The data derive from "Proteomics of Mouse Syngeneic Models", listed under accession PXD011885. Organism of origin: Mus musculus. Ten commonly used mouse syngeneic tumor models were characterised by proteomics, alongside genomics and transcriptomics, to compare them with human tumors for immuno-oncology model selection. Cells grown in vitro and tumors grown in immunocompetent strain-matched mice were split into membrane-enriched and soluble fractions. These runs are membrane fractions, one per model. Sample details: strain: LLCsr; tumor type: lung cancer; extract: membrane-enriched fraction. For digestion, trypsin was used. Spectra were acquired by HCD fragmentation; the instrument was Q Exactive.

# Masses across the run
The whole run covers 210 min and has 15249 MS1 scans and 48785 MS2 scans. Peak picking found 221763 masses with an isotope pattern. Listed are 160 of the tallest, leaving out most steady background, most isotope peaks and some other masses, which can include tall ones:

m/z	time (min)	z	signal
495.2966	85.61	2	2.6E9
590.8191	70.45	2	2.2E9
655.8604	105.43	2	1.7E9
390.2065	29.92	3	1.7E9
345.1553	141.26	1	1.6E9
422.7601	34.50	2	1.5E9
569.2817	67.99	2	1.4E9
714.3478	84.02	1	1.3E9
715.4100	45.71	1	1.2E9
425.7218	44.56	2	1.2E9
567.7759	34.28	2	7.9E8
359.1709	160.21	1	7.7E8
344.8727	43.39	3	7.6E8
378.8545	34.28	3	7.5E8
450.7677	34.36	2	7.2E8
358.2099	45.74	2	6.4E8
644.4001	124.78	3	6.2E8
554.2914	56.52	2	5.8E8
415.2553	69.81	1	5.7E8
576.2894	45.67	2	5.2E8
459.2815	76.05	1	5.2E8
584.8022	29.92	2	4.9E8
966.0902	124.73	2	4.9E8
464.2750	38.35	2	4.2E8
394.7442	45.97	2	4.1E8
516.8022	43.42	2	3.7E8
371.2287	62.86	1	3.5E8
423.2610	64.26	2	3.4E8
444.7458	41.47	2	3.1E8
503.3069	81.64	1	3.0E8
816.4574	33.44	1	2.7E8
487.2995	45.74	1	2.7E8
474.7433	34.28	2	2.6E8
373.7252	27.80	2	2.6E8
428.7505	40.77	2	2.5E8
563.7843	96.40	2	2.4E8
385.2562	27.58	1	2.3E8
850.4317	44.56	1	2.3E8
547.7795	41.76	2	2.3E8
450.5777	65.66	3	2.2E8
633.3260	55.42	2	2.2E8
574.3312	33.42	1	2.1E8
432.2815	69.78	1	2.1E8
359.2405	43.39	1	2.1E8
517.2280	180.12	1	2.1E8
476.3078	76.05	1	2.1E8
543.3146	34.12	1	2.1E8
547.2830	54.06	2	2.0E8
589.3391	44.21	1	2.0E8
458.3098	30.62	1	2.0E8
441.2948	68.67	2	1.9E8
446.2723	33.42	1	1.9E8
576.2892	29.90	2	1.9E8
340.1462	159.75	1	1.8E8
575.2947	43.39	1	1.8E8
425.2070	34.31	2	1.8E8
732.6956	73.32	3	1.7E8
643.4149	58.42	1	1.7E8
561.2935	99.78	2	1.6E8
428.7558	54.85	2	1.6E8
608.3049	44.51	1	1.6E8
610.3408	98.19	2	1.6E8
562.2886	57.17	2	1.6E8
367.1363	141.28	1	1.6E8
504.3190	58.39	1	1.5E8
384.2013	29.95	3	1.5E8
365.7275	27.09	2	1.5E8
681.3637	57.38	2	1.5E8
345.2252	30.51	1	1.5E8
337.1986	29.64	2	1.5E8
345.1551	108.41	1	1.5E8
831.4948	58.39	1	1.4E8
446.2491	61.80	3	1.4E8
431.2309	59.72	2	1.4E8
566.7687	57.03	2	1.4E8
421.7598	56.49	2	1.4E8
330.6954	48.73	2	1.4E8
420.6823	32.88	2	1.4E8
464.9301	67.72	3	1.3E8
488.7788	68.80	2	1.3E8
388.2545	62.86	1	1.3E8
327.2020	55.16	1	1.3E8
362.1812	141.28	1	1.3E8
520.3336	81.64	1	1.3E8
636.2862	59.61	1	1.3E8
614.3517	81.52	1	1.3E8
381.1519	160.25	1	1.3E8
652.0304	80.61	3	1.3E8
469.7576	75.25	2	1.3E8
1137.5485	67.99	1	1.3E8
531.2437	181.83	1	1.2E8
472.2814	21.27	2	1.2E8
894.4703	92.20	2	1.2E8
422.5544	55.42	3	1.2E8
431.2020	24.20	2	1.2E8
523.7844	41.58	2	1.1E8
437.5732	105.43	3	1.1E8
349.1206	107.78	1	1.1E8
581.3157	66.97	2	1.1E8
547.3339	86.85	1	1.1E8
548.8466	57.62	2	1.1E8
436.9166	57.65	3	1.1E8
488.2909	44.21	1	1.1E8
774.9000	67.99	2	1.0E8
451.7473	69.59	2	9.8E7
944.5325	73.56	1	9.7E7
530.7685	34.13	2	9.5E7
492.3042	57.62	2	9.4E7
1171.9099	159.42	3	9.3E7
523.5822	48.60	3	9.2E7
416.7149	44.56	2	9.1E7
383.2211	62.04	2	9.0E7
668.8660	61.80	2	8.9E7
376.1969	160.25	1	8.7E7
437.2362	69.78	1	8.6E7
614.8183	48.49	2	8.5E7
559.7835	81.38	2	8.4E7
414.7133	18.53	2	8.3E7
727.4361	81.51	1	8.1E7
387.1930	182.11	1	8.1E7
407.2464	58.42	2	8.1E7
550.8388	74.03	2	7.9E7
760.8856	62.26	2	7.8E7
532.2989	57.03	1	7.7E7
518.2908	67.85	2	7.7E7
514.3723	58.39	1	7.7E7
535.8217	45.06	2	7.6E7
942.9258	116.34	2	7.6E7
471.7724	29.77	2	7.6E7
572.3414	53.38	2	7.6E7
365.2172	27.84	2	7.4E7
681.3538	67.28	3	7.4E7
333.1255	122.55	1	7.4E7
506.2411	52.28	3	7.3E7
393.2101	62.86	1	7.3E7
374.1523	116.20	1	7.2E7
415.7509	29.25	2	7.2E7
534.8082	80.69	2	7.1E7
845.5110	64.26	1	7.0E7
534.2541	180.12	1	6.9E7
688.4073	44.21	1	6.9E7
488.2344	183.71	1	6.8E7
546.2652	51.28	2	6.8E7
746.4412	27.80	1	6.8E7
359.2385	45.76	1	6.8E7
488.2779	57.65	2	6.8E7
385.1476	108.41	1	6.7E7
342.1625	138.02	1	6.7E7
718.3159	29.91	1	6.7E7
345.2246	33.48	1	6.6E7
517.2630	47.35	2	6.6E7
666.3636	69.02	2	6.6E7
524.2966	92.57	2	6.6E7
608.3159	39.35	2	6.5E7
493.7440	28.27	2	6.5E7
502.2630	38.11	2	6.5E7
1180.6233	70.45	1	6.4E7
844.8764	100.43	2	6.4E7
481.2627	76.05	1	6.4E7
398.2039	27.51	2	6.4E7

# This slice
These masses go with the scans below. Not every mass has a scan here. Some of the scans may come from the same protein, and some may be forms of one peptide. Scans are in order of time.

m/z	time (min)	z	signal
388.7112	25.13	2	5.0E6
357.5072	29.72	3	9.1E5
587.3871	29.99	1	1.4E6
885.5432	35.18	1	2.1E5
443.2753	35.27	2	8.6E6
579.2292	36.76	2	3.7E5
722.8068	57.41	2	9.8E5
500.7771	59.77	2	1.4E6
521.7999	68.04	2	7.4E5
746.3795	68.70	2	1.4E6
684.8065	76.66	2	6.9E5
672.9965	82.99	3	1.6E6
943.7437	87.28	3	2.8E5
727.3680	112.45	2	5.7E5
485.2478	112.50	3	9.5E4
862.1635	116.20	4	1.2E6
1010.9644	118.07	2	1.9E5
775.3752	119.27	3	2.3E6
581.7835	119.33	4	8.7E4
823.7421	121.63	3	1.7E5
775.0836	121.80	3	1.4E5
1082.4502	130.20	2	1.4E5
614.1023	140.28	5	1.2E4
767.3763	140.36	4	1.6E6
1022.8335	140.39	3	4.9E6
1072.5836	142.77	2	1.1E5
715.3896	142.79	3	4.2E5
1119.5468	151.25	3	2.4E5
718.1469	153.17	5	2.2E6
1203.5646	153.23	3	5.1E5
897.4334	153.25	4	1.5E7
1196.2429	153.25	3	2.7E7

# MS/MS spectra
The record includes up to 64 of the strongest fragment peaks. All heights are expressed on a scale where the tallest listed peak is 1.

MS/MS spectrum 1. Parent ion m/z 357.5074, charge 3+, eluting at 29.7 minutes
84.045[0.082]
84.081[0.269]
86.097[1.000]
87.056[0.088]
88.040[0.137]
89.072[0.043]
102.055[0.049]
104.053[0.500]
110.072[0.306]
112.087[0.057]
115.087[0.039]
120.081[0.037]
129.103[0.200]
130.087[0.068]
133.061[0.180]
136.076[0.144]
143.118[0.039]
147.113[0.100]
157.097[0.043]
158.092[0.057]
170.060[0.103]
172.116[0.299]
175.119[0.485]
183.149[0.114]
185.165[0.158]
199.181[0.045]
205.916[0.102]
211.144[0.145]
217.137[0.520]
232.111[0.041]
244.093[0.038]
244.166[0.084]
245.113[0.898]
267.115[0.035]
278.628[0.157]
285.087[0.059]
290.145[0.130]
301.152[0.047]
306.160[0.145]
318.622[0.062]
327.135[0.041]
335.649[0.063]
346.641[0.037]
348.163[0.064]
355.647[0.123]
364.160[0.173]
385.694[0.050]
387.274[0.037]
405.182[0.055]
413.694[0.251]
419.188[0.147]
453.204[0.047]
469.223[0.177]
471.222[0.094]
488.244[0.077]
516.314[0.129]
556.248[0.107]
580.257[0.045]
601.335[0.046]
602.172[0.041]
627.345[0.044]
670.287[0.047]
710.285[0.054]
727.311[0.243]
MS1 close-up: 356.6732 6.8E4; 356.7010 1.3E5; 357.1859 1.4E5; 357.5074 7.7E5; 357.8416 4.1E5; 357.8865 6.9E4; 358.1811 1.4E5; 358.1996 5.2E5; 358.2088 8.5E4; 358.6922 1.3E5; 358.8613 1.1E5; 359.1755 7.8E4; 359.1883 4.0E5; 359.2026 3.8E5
Call: MIVGNHEDR (near certain)
Assignments: y1 (175.119), y2 (290.145), y3 (419.188), y4 (556.248), y4 2+ (278.628), y5 (670.287), y5 2+ (335.649), y6 (727.311), y6 2+ (364.160), y7 2+ (413.694), y1-NH3 (158.092), y5-NH3 2+ (327.135), y6-NH3 (710.285), y6-NH3 2+ (355.647), y7-NH3 2+ (405.182), a2 (217.137), internal VG-CO (129.103), internal VG (157.097), Imm-E-H2O (84.045), Imm-L/I (86.097), Imm-N (87.056), Imm-D (88.040), Imm-E (102.055), Imm-M (104.053), Imm-H (110.072), Imm-R-NH3 (112.087)

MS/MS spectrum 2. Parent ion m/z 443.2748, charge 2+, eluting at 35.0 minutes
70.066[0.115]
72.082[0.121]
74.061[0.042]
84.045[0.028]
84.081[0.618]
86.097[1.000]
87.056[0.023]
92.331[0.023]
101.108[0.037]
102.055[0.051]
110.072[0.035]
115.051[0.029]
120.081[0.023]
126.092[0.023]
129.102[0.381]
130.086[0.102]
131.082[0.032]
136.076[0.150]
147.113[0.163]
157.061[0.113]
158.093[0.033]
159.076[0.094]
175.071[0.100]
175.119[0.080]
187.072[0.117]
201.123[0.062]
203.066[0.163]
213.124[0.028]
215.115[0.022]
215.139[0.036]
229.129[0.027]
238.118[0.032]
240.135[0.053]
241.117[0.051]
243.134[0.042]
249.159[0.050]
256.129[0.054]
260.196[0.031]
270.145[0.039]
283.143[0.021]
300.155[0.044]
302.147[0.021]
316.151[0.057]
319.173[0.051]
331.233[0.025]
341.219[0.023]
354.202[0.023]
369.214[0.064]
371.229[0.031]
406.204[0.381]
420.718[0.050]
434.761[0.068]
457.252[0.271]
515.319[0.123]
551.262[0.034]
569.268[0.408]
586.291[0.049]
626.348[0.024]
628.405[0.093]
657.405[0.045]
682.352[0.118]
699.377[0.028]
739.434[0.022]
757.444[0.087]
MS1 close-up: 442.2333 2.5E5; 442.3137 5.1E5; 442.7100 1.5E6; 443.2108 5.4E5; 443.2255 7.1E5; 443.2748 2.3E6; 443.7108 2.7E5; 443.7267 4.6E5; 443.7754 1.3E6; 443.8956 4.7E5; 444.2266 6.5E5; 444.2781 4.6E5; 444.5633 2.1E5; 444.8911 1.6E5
Call: KELPSALK (near certain)
Assignments: y1 (147.113), y2 (260.196), y3 (331.233), y5 (515.319), y6 (628.405), y7 (757.444), b3 (371.229), b6 (626.348), b7 (739.434), y1-H2O (129.102), y1-NH3 (130.086), y4-NH3 2+ (201.123), y5-H2O 2+ (249.159), b2-H2O (240.135), b2-NH3 (241.117), b3-NH3 (354.202), a1 (101.108), p-NH3 2+ (434.761), internal PSA-H2O (238.118), internal PSA (256.129), internal LPSA (369.214), Imm-P (70.066), Imm-E-H2O (84.045), Imm-K-NH3 (84.081), Imm-L/I (86.097), Imm-E (102.055)
Likely also present: SDLYSSGR [z=2] - y1 (175.119), b2 (203.066), b3 (316.151), y3 (319.173), y4 (406.204), y5 (569.268), y6 (682.352)

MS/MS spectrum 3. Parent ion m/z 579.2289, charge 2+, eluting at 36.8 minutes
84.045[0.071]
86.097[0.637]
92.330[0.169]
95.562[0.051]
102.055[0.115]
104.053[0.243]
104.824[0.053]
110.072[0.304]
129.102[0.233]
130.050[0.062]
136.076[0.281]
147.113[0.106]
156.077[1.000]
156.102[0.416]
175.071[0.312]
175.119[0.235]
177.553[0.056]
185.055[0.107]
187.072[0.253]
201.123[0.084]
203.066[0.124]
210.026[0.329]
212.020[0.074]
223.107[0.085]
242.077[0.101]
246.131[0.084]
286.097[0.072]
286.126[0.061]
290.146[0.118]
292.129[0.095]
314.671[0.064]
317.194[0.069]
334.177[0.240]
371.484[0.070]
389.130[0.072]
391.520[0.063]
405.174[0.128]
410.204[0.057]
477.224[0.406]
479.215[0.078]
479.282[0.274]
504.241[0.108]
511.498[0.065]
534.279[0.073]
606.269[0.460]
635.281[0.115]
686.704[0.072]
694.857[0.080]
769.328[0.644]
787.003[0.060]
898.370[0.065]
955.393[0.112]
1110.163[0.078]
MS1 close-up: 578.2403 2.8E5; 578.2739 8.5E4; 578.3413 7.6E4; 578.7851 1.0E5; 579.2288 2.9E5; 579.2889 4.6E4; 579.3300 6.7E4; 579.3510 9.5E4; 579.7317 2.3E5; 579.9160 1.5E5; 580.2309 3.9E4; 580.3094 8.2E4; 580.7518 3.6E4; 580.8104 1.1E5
Call: DSGEYEC[+57.0215]AAR (very likely)
Assignments: y1 (175.119), y3 (317.194), y4 (477.224), y5 (606.269), y6 (769.328), y7 (898.370), y8 (955.393), b2 (203.066), b4 (389.130), b2-H2O (185.055), b3-H2O (242.077), a2 (175.071), Imm-E-H2O (84.045), Imm-E (102.055), Imm-Y (136.076)

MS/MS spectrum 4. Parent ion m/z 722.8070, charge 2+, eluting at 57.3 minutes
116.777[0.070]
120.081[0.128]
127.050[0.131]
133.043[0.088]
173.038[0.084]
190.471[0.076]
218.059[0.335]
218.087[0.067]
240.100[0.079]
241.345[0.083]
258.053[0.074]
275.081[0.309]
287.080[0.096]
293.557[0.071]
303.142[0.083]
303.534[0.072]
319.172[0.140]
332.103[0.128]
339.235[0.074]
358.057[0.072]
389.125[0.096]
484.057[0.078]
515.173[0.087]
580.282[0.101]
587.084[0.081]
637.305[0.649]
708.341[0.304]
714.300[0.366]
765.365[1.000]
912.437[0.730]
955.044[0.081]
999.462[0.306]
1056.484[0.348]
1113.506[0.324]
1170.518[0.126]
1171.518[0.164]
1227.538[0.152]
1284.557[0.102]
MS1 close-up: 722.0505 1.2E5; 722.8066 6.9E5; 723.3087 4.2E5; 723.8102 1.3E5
Call: NC[+57.0215]NNSFAKC[+57.0215]SSR (very likely)
Assignments: y5 (637.305), y6 (708.341), y9 (1056.484), y10 (1170.518), b2 (275.081), b3 (389.125), b2-NH3 (258.053), p-NH3 2+ (714.300), Imm-F (120.081), Imm-C(cam) (133.043), y10 M+1 (1171.518)

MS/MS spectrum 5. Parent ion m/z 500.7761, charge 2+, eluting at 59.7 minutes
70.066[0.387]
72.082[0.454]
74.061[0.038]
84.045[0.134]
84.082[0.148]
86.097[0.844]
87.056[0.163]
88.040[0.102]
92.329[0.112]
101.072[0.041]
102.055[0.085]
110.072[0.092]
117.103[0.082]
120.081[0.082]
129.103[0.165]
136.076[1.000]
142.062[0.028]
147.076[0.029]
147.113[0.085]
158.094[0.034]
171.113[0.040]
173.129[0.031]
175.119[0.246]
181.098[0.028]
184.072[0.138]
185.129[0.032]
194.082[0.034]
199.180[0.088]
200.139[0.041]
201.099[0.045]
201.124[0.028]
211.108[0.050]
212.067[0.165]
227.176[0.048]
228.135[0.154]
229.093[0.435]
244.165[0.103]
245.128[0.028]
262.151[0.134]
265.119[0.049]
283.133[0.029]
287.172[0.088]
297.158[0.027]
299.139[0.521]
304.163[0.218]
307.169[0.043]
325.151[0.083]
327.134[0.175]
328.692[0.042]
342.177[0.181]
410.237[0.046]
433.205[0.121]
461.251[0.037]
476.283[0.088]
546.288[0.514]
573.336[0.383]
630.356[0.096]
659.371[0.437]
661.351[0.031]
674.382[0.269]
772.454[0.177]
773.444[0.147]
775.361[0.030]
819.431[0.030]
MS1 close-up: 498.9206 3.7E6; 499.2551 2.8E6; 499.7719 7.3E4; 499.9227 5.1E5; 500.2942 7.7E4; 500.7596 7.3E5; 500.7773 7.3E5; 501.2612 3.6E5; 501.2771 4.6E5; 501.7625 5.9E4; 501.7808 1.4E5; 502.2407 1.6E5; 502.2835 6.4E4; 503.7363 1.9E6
Call: NNLILEER (near certain)
Assignments: y1 (175.119), y2 (304.163), y3 (433.205), y4 (546.288), y5 (659.371), y6 (772.454), b2 (229.093), b3 (342.177), y1-NH3 (158.094), b2-NH3 (212.067), b3-NH3 (325.151), a1 (87.056), a2 (201.099), Imm-E-H2O (84.045), Imm-L/I (86.097), Imm-E (102.055)

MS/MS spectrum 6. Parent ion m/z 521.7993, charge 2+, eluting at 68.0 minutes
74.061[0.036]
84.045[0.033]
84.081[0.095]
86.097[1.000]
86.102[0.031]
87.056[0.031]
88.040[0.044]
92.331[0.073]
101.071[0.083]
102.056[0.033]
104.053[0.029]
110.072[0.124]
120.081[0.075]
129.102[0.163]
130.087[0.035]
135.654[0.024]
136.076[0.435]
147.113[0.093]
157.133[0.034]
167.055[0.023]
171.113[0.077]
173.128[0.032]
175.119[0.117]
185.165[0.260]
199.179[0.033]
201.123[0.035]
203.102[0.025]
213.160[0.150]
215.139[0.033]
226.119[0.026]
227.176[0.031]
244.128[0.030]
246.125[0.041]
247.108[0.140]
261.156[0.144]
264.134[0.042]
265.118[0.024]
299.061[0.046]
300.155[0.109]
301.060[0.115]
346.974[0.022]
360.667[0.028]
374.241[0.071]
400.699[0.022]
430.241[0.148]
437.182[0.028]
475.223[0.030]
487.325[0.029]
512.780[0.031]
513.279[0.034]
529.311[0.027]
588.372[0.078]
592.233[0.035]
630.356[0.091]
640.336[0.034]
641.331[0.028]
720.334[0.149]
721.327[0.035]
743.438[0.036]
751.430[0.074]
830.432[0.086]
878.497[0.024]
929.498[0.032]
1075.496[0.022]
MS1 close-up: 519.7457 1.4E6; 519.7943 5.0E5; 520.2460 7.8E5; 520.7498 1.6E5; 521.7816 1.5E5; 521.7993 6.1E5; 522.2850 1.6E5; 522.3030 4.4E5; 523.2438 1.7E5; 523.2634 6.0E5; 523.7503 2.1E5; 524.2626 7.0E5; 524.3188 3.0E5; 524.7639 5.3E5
Call: IGELTVPGTR (near certain)
Assignments: y1 (175.119), y4 (430.241), y5 (529.311), y6 (630.356), y7 (743.438), y9 (929.498), b2 (171.113), b3 (300.155), p-NH3 2+ (513.279), Imm-T (74.061), Imm-E-H2O (84.045), Imm-L/I (86.097), Imm-E (102.056)

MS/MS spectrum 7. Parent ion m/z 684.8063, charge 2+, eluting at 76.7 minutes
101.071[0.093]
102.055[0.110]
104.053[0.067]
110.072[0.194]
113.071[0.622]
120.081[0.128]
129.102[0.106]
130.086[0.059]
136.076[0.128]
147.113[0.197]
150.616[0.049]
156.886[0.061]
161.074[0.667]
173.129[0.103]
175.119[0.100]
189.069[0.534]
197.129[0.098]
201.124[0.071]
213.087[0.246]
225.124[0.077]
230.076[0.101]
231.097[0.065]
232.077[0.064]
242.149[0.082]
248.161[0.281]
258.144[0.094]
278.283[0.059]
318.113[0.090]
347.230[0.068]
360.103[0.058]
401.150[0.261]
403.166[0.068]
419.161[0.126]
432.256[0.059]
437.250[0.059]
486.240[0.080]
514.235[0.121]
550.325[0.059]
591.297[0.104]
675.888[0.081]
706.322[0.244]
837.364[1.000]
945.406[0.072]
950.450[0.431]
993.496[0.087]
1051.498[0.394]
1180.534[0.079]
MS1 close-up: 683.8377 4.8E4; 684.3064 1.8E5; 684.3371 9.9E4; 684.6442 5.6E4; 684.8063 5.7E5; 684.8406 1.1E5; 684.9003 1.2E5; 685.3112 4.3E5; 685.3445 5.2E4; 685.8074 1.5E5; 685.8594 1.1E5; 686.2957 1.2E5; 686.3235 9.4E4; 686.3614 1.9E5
Call: GMETIMDDEVTK (near certain)
Assignments: y1 (147.113), y2 (248.161), y3 (347.230), y5 (591.297), y6 (706.322), y7 (837.364), y8 (950.450), y9 (1051.498), y10 (1180.534), b2 (189.069), b3 (318.113), b4 (419.161), y1-H2O (129.102), y1-NH3 (130.086), b4-H2O (401.150), b5-H2O (514.235), a2 (161.074), internal VT-CO (173.129), internal VT (201.124), internal ET-H2O (213.087), internal ET (231.097), internal DDE (360.103), Imm-E (102.055), Imm-M (104.053)

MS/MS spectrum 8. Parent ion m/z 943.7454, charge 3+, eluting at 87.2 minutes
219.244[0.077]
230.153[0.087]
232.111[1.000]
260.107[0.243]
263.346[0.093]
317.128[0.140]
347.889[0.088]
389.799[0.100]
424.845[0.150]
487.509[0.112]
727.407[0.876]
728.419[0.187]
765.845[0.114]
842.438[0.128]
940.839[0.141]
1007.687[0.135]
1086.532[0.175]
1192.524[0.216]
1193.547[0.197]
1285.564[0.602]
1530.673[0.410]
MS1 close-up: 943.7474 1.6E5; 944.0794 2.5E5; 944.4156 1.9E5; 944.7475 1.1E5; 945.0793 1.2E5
Call: C[+57.0215]VGESEVSWQHPMSEEDDPNVEIR (very likely)
Assignments: y6 (727.407), y7 (842.438), y13 (1530.673), y13 2+ (765.845), y20 2+ (1192.524), y22 2+ (1285.564), b2 (260.107), b3 (317.128), a2 (232.111)

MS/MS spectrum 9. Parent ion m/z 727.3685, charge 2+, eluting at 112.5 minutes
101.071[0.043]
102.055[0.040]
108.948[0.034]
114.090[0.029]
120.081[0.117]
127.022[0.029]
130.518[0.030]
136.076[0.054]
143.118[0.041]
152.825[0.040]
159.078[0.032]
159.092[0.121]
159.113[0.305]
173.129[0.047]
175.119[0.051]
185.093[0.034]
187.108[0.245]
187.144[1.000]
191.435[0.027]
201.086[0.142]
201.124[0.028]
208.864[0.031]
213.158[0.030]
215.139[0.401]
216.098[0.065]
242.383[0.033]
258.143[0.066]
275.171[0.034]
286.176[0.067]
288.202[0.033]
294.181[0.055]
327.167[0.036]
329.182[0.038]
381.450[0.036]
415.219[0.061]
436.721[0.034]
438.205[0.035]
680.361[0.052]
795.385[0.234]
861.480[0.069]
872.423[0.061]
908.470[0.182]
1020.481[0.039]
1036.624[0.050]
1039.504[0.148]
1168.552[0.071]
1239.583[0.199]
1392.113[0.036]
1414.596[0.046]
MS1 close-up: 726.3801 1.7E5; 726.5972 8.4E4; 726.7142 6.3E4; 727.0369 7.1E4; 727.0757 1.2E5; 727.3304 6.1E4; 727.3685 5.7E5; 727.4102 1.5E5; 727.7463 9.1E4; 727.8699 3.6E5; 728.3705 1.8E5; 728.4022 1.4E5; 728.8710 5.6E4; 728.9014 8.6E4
Call: TLAEMIDDTAVFK (near certain)
Assignments: y2 (294.181), y6 (680.361), y7 (795.385), y8 (908.470), y9 (1039.504), y10 (1168.552), y11 (1239.583), b2 (215.139), b3 (286.176), b4 (415.219), a2 (187.144), internal AE (201.086), Imm-E (102.055), Imm-F (120.081)

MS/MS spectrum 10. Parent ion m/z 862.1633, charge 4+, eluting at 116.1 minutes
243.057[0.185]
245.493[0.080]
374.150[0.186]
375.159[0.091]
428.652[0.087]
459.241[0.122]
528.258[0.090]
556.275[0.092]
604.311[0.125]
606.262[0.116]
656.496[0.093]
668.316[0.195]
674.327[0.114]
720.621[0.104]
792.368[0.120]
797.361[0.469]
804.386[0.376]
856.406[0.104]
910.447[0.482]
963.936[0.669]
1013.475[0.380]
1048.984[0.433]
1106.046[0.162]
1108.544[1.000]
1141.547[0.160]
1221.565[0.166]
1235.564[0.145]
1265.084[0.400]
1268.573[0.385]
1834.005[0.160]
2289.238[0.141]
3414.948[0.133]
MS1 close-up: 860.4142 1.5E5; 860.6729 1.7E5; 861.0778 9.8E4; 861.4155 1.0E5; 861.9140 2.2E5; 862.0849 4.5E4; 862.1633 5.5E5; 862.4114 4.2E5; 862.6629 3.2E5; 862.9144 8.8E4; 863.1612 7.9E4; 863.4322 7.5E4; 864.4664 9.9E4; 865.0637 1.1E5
Call: VVYGGGAAEISC[+57.0215]ALAVSQEADKC[+57.0215]PTLEQYAMR picked at isotope +1 (long shot)
Assignments: y5 (668.316), y6 (797.361), y7 (910.447), y9 (1108.544), y10 (1268.573), y13 3+ (528.258), y14 2+ (856.406), y16 2+ (963.936), y17 2+ (1013.475), y18 2+ (1048.984), b7 (604.311), b9 (804.386), b13 (1235.564)

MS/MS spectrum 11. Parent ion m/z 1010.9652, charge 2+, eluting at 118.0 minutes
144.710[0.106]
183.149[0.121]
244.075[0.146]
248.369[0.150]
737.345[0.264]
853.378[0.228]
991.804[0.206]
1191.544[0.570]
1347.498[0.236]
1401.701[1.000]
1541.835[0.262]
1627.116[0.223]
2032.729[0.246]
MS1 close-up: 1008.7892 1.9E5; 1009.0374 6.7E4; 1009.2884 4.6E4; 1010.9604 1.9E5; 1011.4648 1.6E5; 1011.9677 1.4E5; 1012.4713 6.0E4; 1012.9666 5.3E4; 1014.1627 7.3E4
Call: C[+57.0215]TAEGTPLPEIDWMIC[+57.0215]K (toss-up)
Assignments: y5 (737.345), y9 (1191.544), y11 (1401.701), b2-H2O (244.075)

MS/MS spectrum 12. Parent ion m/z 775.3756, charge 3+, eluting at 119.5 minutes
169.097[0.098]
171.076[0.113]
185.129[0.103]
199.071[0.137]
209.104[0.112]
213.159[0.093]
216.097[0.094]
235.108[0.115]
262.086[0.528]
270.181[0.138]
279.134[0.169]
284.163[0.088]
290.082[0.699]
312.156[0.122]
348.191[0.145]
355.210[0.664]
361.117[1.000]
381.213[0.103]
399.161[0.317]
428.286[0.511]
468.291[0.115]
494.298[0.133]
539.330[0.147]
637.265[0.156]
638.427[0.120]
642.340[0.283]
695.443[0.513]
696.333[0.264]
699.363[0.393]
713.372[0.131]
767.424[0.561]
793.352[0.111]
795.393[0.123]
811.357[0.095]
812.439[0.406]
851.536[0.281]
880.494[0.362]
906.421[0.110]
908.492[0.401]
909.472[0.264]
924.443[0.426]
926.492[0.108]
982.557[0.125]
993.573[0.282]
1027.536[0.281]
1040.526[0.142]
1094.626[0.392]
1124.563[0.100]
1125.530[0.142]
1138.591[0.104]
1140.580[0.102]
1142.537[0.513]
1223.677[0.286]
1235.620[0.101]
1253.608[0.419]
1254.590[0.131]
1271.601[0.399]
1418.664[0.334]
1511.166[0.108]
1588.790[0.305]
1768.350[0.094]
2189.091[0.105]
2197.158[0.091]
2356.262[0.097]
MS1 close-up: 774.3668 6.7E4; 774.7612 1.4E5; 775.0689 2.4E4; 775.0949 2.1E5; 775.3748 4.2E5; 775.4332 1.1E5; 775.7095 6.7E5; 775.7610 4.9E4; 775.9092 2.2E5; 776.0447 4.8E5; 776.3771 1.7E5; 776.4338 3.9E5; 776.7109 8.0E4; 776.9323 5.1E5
Call: C[+57.0215]EAYLVGLFEDTNLC[+57.0215]AIHAK (near certain)
Assignments: y3 (355.210), y4 (468.291), y5 (539.330), y6 (699.363), y7 (812.439), y8 (926.492), y9 (1027.536), y11 (1271.601), y12 (1418.664), y14 (1588.790), b2 (290.082), b3 (361.117), b5 (637.265), b7 (793.352), y8-NH3 (909.472), y10-H2O (1124.563), y10-NH3 (1125.530), y11-H2O (1253.608), y11-NH3 (1254.590), a2 (262.086), internal AI (185.129), internal HA (209.104), internal LV (213.159), internal TN (216.097), internal AY (235.108), internal LVG (270.181), internal AYL (348.191)

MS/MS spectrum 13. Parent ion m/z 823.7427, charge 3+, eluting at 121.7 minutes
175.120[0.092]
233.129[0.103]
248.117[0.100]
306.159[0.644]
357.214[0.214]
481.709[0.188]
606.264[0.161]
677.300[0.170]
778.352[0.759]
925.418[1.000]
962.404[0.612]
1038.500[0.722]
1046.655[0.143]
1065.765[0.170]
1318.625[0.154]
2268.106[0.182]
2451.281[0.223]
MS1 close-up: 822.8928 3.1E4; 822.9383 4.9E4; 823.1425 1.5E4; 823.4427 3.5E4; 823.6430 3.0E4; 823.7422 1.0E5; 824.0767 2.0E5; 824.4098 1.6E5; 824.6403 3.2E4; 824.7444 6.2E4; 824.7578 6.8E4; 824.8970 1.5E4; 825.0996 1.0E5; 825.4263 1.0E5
Call: EKVPYTDDGLEAIIFTAQGDMR (very likely)
Assignments: y1 (175.120), y2 (306.159), y5 (606.264), y6 (677.300), y7 (778.352), y8 (925.418), y9 (1038.500), b3 (357.214), b12 (1318.625)

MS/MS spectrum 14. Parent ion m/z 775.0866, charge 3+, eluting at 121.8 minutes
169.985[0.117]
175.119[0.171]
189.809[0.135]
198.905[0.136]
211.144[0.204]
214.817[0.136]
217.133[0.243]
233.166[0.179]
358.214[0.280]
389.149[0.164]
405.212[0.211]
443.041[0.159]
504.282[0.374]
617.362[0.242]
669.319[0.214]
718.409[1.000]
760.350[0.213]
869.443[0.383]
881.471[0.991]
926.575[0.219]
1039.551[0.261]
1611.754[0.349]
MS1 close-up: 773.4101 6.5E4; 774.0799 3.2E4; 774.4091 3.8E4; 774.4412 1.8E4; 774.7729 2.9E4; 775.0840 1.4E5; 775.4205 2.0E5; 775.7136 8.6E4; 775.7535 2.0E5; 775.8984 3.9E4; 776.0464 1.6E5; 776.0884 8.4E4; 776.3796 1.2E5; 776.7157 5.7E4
Call: LPFLLKPNEENFYTLVTER (near certain)
Assignments: y1 (175.119), y3 (405.212), y4 (504.282), y5 (617.362), y6 (718.409), y7 (881.471), y13 (1611.754), b2 (211.144), b3 (358.214)

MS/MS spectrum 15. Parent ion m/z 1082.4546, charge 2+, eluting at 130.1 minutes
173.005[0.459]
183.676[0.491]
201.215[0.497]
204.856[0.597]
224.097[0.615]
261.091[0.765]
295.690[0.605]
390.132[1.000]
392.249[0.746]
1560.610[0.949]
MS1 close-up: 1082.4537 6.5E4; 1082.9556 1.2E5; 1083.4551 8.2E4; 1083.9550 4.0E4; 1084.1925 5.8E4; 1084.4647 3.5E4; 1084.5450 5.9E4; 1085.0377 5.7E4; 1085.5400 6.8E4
Call: MEELTMQMFNMEDDMLR (toss-up)
Assignments: y12 (1560.610), b2 (261.091), b3 (390.132)

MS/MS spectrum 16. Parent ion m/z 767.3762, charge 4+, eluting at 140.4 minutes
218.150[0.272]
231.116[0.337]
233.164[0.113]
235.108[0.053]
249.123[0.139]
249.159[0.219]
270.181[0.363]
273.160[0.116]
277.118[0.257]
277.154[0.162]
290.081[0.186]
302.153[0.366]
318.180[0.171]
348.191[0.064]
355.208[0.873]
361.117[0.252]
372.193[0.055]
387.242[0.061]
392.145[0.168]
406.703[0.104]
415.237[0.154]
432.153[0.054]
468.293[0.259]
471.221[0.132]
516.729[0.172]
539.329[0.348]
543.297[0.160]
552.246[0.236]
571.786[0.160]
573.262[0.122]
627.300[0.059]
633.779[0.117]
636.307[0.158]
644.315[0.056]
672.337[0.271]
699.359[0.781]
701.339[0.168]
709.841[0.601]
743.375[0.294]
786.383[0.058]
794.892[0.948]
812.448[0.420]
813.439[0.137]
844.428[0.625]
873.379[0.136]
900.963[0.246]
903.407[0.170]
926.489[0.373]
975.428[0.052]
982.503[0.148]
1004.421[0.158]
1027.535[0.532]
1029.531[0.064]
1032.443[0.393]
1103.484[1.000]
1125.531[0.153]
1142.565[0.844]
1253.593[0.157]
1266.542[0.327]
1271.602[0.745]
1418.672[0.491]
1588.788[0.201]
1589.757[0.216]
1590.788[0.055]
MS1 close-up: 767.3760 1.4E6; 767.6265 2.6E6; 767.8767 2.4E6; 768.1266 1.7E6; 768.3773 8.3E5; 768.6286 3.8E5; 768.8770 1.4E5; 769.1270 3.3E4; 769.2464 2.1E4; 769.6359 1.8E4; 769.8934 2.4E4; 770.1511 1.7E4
Compared with scan 12, the neutral mass is about 742.37 Da heavier. The peaks in common include scan 12's y5, y6, y7, y8, y9, y11, y12 and y14. Moved by the same mass: that scan's b2 to 1032.443 (b9 here), b3 to 1103.484 (b10 here).
Call: VMALQEAC[+57.0215]EAYLVGLFEDTNLC[+57.0215]AIHAK (near certain)
Assignments: y2 (218.150), y3 (355.208), y4 (468.293), y5 (539.329), y6 (699.359), y7 (812.448), y8 (926.489), y9 (1027.535), y10 (1142.565), y10 2+ (571.786), y11 (1271.602), y11 2+ (636.307), y12 (1418.672), y12 2+ (709.841), y14 (1588.788), y14 2+ (794.892), y15 2+ (844.428), y16 2+ (900.963), y17 2+ (982.503), b2 (231.116), b3 (302.153), b4 (415.237), b5 (543.297), b6 (672.337), b7 (743.375), b8 (903.407), b9 (1032.443), b10 (1103.484), b11 (1266.542), y10-NH3 (1125.531), y11-H2O (1253.593), y11-H2O 2+ (627.300), y14-NH3 2+ (786.383), a4 (387.242), internal AY (235.108), internal FE-CO (249.123), internal YL-CO (249.159), internal LVG (270.181), internal FE (277.118), internal YL (277.154), internal C[+57.0215]E (290.081), internal GLF (318.180), internal AYL (348.191), internal EAC[+57.0215] (361.117), internal FED (392.145), internal AC[+57.0215]EA (432.153)

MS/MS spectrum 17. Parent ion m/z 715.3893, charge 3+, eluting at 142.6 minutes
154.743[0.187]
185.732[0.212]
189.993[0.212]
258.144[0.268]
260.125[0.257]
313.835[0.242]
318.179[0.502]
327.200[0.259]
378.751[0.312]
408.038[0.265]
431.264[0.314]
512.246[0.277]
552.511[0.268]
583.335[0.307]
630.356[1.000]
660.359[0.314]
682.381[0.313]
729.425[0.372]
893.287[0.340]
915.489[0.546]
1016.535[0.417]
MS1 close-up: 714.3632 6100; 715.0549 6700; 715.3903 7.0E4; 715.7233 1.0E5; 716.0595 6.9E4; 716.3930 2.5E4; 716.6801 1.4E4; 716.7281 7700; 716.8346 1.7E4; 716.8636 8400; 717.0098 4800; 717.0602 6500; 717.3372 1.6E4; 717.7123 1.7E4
Call: ISGLVTEVESLTDAVQALGNK (very likely)
Assignments: y3 (318.179), y4 (431.264), y6 (630.356), y7 (729.425), y9 (915.489), y10 (1016.535), b3 (258.144), b7-H2O (682.381)

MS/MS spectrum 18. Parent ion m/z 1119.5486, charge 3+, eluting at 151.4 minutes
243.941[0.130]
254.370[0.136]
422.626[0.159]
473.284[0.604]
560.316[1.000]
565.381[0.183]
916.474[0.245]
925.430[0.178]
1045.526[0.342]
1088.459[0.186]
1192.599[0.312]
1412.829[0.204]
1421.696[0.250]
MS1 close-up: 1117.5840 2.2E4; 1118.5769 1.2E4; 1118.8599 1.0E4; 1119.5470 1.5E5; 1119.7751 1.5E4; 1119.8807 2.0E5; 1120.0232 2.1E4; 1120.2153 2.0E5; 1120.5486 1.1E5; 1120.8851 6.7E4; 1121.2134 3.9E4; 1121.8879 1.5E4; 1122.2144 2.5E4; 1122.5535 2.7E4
Call: LESTENTLQEATSSISLMTQFEQEVSGLQR (toss-up)
Assignments: y4 (473.284), y5 (560.316), y8 (916.474), y9 (1045.526), y10 (1192.599), y12 (1421.696)

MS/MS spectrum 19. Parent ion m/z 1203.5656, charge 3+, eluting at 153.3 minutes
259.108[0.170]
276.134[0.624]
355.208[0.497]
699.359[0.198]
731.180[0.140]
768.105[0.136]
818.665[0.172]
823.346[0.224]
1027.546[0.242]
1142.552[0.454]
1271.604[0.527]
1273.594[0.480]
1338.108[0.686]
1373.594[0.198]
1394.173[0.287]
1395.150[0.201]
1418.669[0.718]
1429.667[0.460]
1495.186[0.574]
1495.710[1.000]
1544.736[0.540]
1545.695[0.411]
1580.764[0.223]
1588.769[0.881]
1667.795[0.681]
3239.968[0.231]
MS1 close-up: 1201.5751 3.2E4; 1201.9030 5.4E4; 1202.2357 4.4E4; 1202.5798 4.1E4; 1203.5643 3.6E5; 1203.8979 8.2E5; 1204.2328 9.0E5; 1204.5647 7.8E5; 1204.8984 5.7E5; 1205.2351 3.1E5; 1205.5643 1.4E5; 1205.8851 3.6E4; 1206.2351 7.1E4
Call: FQSSAVMALQEAC[+57.0215]EAYLVGLFEDTNLC[+57.0215]AIHAK + a sodium ion in place of a proton (+21.982 Da) (site open) (toss-up)
Assignments: y3 (355.208), y6 (699.359), y9 (1027.546), y10 (1142.552), y11 (1271.604), y12 (1418.669), y14 (1588.769), y22 2+ (1273.594), y24 2+ (1394.173), y25 2+ (1429.667), y26 2+ (1495.186), y27 2+ (1544.736), b2 (276.134), b2-NH3 (259.108)

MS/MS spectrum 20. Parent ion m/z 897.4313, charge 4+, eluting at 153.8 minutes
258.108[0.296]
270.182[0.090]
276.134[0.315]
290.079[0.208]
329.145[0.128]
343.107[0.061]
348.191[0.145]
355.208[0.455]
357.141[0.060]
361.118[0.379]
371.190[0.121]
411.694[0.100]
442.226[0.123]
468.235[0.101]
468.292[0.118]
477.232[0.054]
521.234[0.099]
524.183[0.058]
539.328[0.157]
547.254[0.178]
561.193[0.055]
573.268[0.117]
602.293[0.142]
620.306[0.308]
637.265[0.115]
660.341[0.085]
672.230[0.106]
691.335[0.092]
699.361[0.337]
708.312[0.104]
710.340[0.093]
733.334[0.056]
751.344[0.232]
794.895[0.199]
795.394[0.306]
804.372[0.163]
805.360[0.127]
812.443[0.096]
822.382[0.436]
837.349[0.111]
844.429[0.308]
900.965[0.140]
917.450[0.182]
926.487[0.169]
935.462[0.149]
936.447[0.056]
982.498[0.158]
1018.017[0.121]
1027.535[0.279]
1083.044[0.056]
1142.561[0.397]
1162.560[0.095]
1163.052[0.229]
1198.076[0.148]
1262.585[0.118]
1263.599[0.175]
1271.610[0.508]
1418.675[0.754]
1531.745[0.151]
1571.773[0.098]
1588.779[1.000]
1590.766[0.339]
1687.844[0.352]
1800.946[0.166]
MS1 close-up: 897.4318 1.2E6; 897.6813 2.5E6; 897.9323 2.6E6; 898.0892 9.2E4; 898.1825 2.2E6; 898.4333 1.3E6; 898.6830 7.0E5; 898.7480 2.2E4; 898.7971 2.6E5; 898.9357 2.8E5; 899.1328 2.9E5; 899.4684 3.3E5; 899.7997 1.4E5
Against scan 16, this peptide measures about 520.22 Da heavier. Shared peaks include scan 16's y10, y11, y12, y14, y14 2+, y15 2+, y16 2+ and y17 2+. Moved by the same mass: that scan's b2 to 751.344 (b7 here), b3 to 822.382 (b8 here), b4 to 935.462 (b9 here), b7 to 1263.599 (b12 here).
Call: FQSSAVMALQEAC[+57.0215]EAYLVGLFEDTNLC[+57.0215]AIHAK (near certain)
Assignments: y3 (355.208), y4 (468.292), y5 (539.328), y6 (699.361), y7 (812.443), y8 (926.487), y9 (1027.535), y10 (1142.561), y11 (1271.610), y12 (1418.675), y13 (1531.745), y14 (1588.779), y14 2+ (794.895), y15 (1687.844), y15 2+ (844.429), y16 (1800.946), y16 2+ (900.965), y17 2+ (982.498), y18 2+ (1018.017), y20 2+ (1162.560), y21 2+ (1198.076), y22 2+ (1262.585), b2 (276.134), b5 (521.234), b6 (620.306), b7 (751.344), b8 (822.382), b9 (935.462), b12 (1263.599), b6-H2O (602.293), b7-H2O (733.334), b8-H2O (804.372), b8-NH3 (805.360), b9-H2O (917.450), internal QE (258.108), internal LVG (270.182), internal C[+57.0215]E (290.079), internal QEA (329.145), internal EAC[+57.0215]-H2O (343.107), internal AYL (348.191), internal EAC[+57.0215] (361.118), internal LQE (371.190), internal ALQE (442.226), internal EAYL (477.232), internal C[+57.0215]EAY (524.183), y14 2+ M+1 (795.394), y20 2+ M+1 (1163.052)

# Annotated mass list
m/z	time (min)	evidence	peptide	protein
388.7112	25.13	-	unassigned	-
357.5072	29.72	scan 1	MIVGNHEDR	Gpat4
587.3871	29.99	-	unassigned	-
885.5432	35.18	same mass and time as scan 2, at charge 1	KELPSALK	Anxa2
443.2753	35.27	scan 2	KELPSALK	Anxa2
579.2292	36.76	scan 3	DSGEYEC[+57.0215]AAR	Pdgfra
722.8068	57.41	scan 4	NC[+57.0215]NNSFAKC[+57.0215]SSR	Csf1
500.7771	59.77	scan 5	NNLILEER	Sema5a
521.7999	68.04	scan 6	IGELTVPGTR	Pcdhga3
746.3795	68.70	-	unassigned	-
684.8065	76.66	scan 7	GMETIMDDEVTK	Gpat4
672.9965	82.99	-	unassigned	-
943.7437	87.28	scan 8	C[+57.0215]VGESEVSWQHPMSEEDDPNVEIR	Pdgfra
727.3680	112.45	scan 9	TLAEMIDDTAVFK	Ikbip
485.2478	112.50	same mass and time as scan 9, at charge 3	TLAEMIDDTAVFK	Ikbip
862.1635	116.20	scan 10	VVYGGGAAEISC[+57.0215]ALAVSQEADKC[+57.0215]PTLEQYAMR picked at isotope +1 (only a guess)	Cct5, if the peptide is right
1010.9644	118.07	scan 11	C[+57.0215]TAEGTPLPEIDWMIC[+57.0215]K (uncertain)	Pdgfra, if the peptide is right
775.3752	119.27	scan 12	C[+57.0215]EAYLVGLFEDTNLC[+57.0215]AIHAK	H3c1
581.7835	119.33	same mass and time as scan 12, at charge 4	C[+57.0215]EAYLVGLFEDTNLC[+57.0215]AIHAK	H3c1
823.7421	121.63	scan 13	EKVPYTDDGLEAIIFTAQGDMR	Rfc2
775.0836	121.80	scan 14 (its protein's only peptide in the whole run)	LPFLLKPNEENFYTLVTER	Pcdhb14 (rests on one peptide)
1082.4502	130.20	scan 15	MEELTMQMFNMEDDMLR (uncertain)	Ikbip, if the peptide is right
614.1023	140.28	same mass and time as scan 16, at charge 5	VMALQEAC[+57.0215]EAYLVGLFEDTNLC[+57.0215]AIHAK	H3c1
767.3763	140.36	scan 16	VMALQEAC[+57.0215]EAYLVGLFEDTNLC[+57.0215]AIHAK	H3c1
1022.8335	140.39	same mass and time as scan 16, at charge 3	VMALQEAC[+57.0215]EAYLVGLFEDTNLC[+57.0215]AIHAK	H3c1
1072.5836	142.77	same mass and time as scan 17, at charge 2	ISGLVTEVESLTDAVQALGNK	Ikbip
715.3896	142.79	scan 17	ISGLVTEVESLTDAVQALGNK	Ikbip
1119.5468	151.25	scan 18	LESTENTLQEATSSISLMTQFEQEVSGLQR (uncertain)	Ikbip, if the peptide is right
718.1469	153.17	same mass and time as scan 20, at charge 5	FQSSAVMALQEAC[+57.0215]EAYLVGLFEDTNLC[+57.0215]AIHAK	H3c1
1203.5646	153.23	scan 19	FQSSAVMALQEAC[+57.0215]EAYLVGLFEDTNLC[+57.0215]AIHAK, carrying a sodium ion in place of a proton (+21.982 Da) at an undetermined site (only a guess)	H3c1, if the peptide is right
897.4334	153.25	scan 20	FQSSAVMALQEAC[+57.0215]EAYLVGLFEDTNLC[+57.0215]AIHAK	H3c1
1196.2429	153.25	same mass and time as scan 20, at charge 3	FQSSAVMALQEAC[+57.0215]EAYLVGLFEDTNLC[+57.0215]AIHAK	H3c1

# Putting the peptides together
- Scans 1 and 7: 2 peptides of Glycerol-3-phosphate acyltransferase 4 (Gpat4, Q8K2C8). These scans cover residues 122-133 and 445-453 of its 456 residues.
- Scans 3 and 8: 2 peptides of Platelet-derived growth factor receptor alpha (Pdgfra, P26618). These scans cover residues 49-72 and 284-293 of its 1089 residues. Scan 11 may belong here too.
- Scans 12, 16 and 20: 3 peptides of Histone H3.1 (H3c1, P68433). These scans cover residues 85-116 of its 136 residues. Scan 19 may belong here too.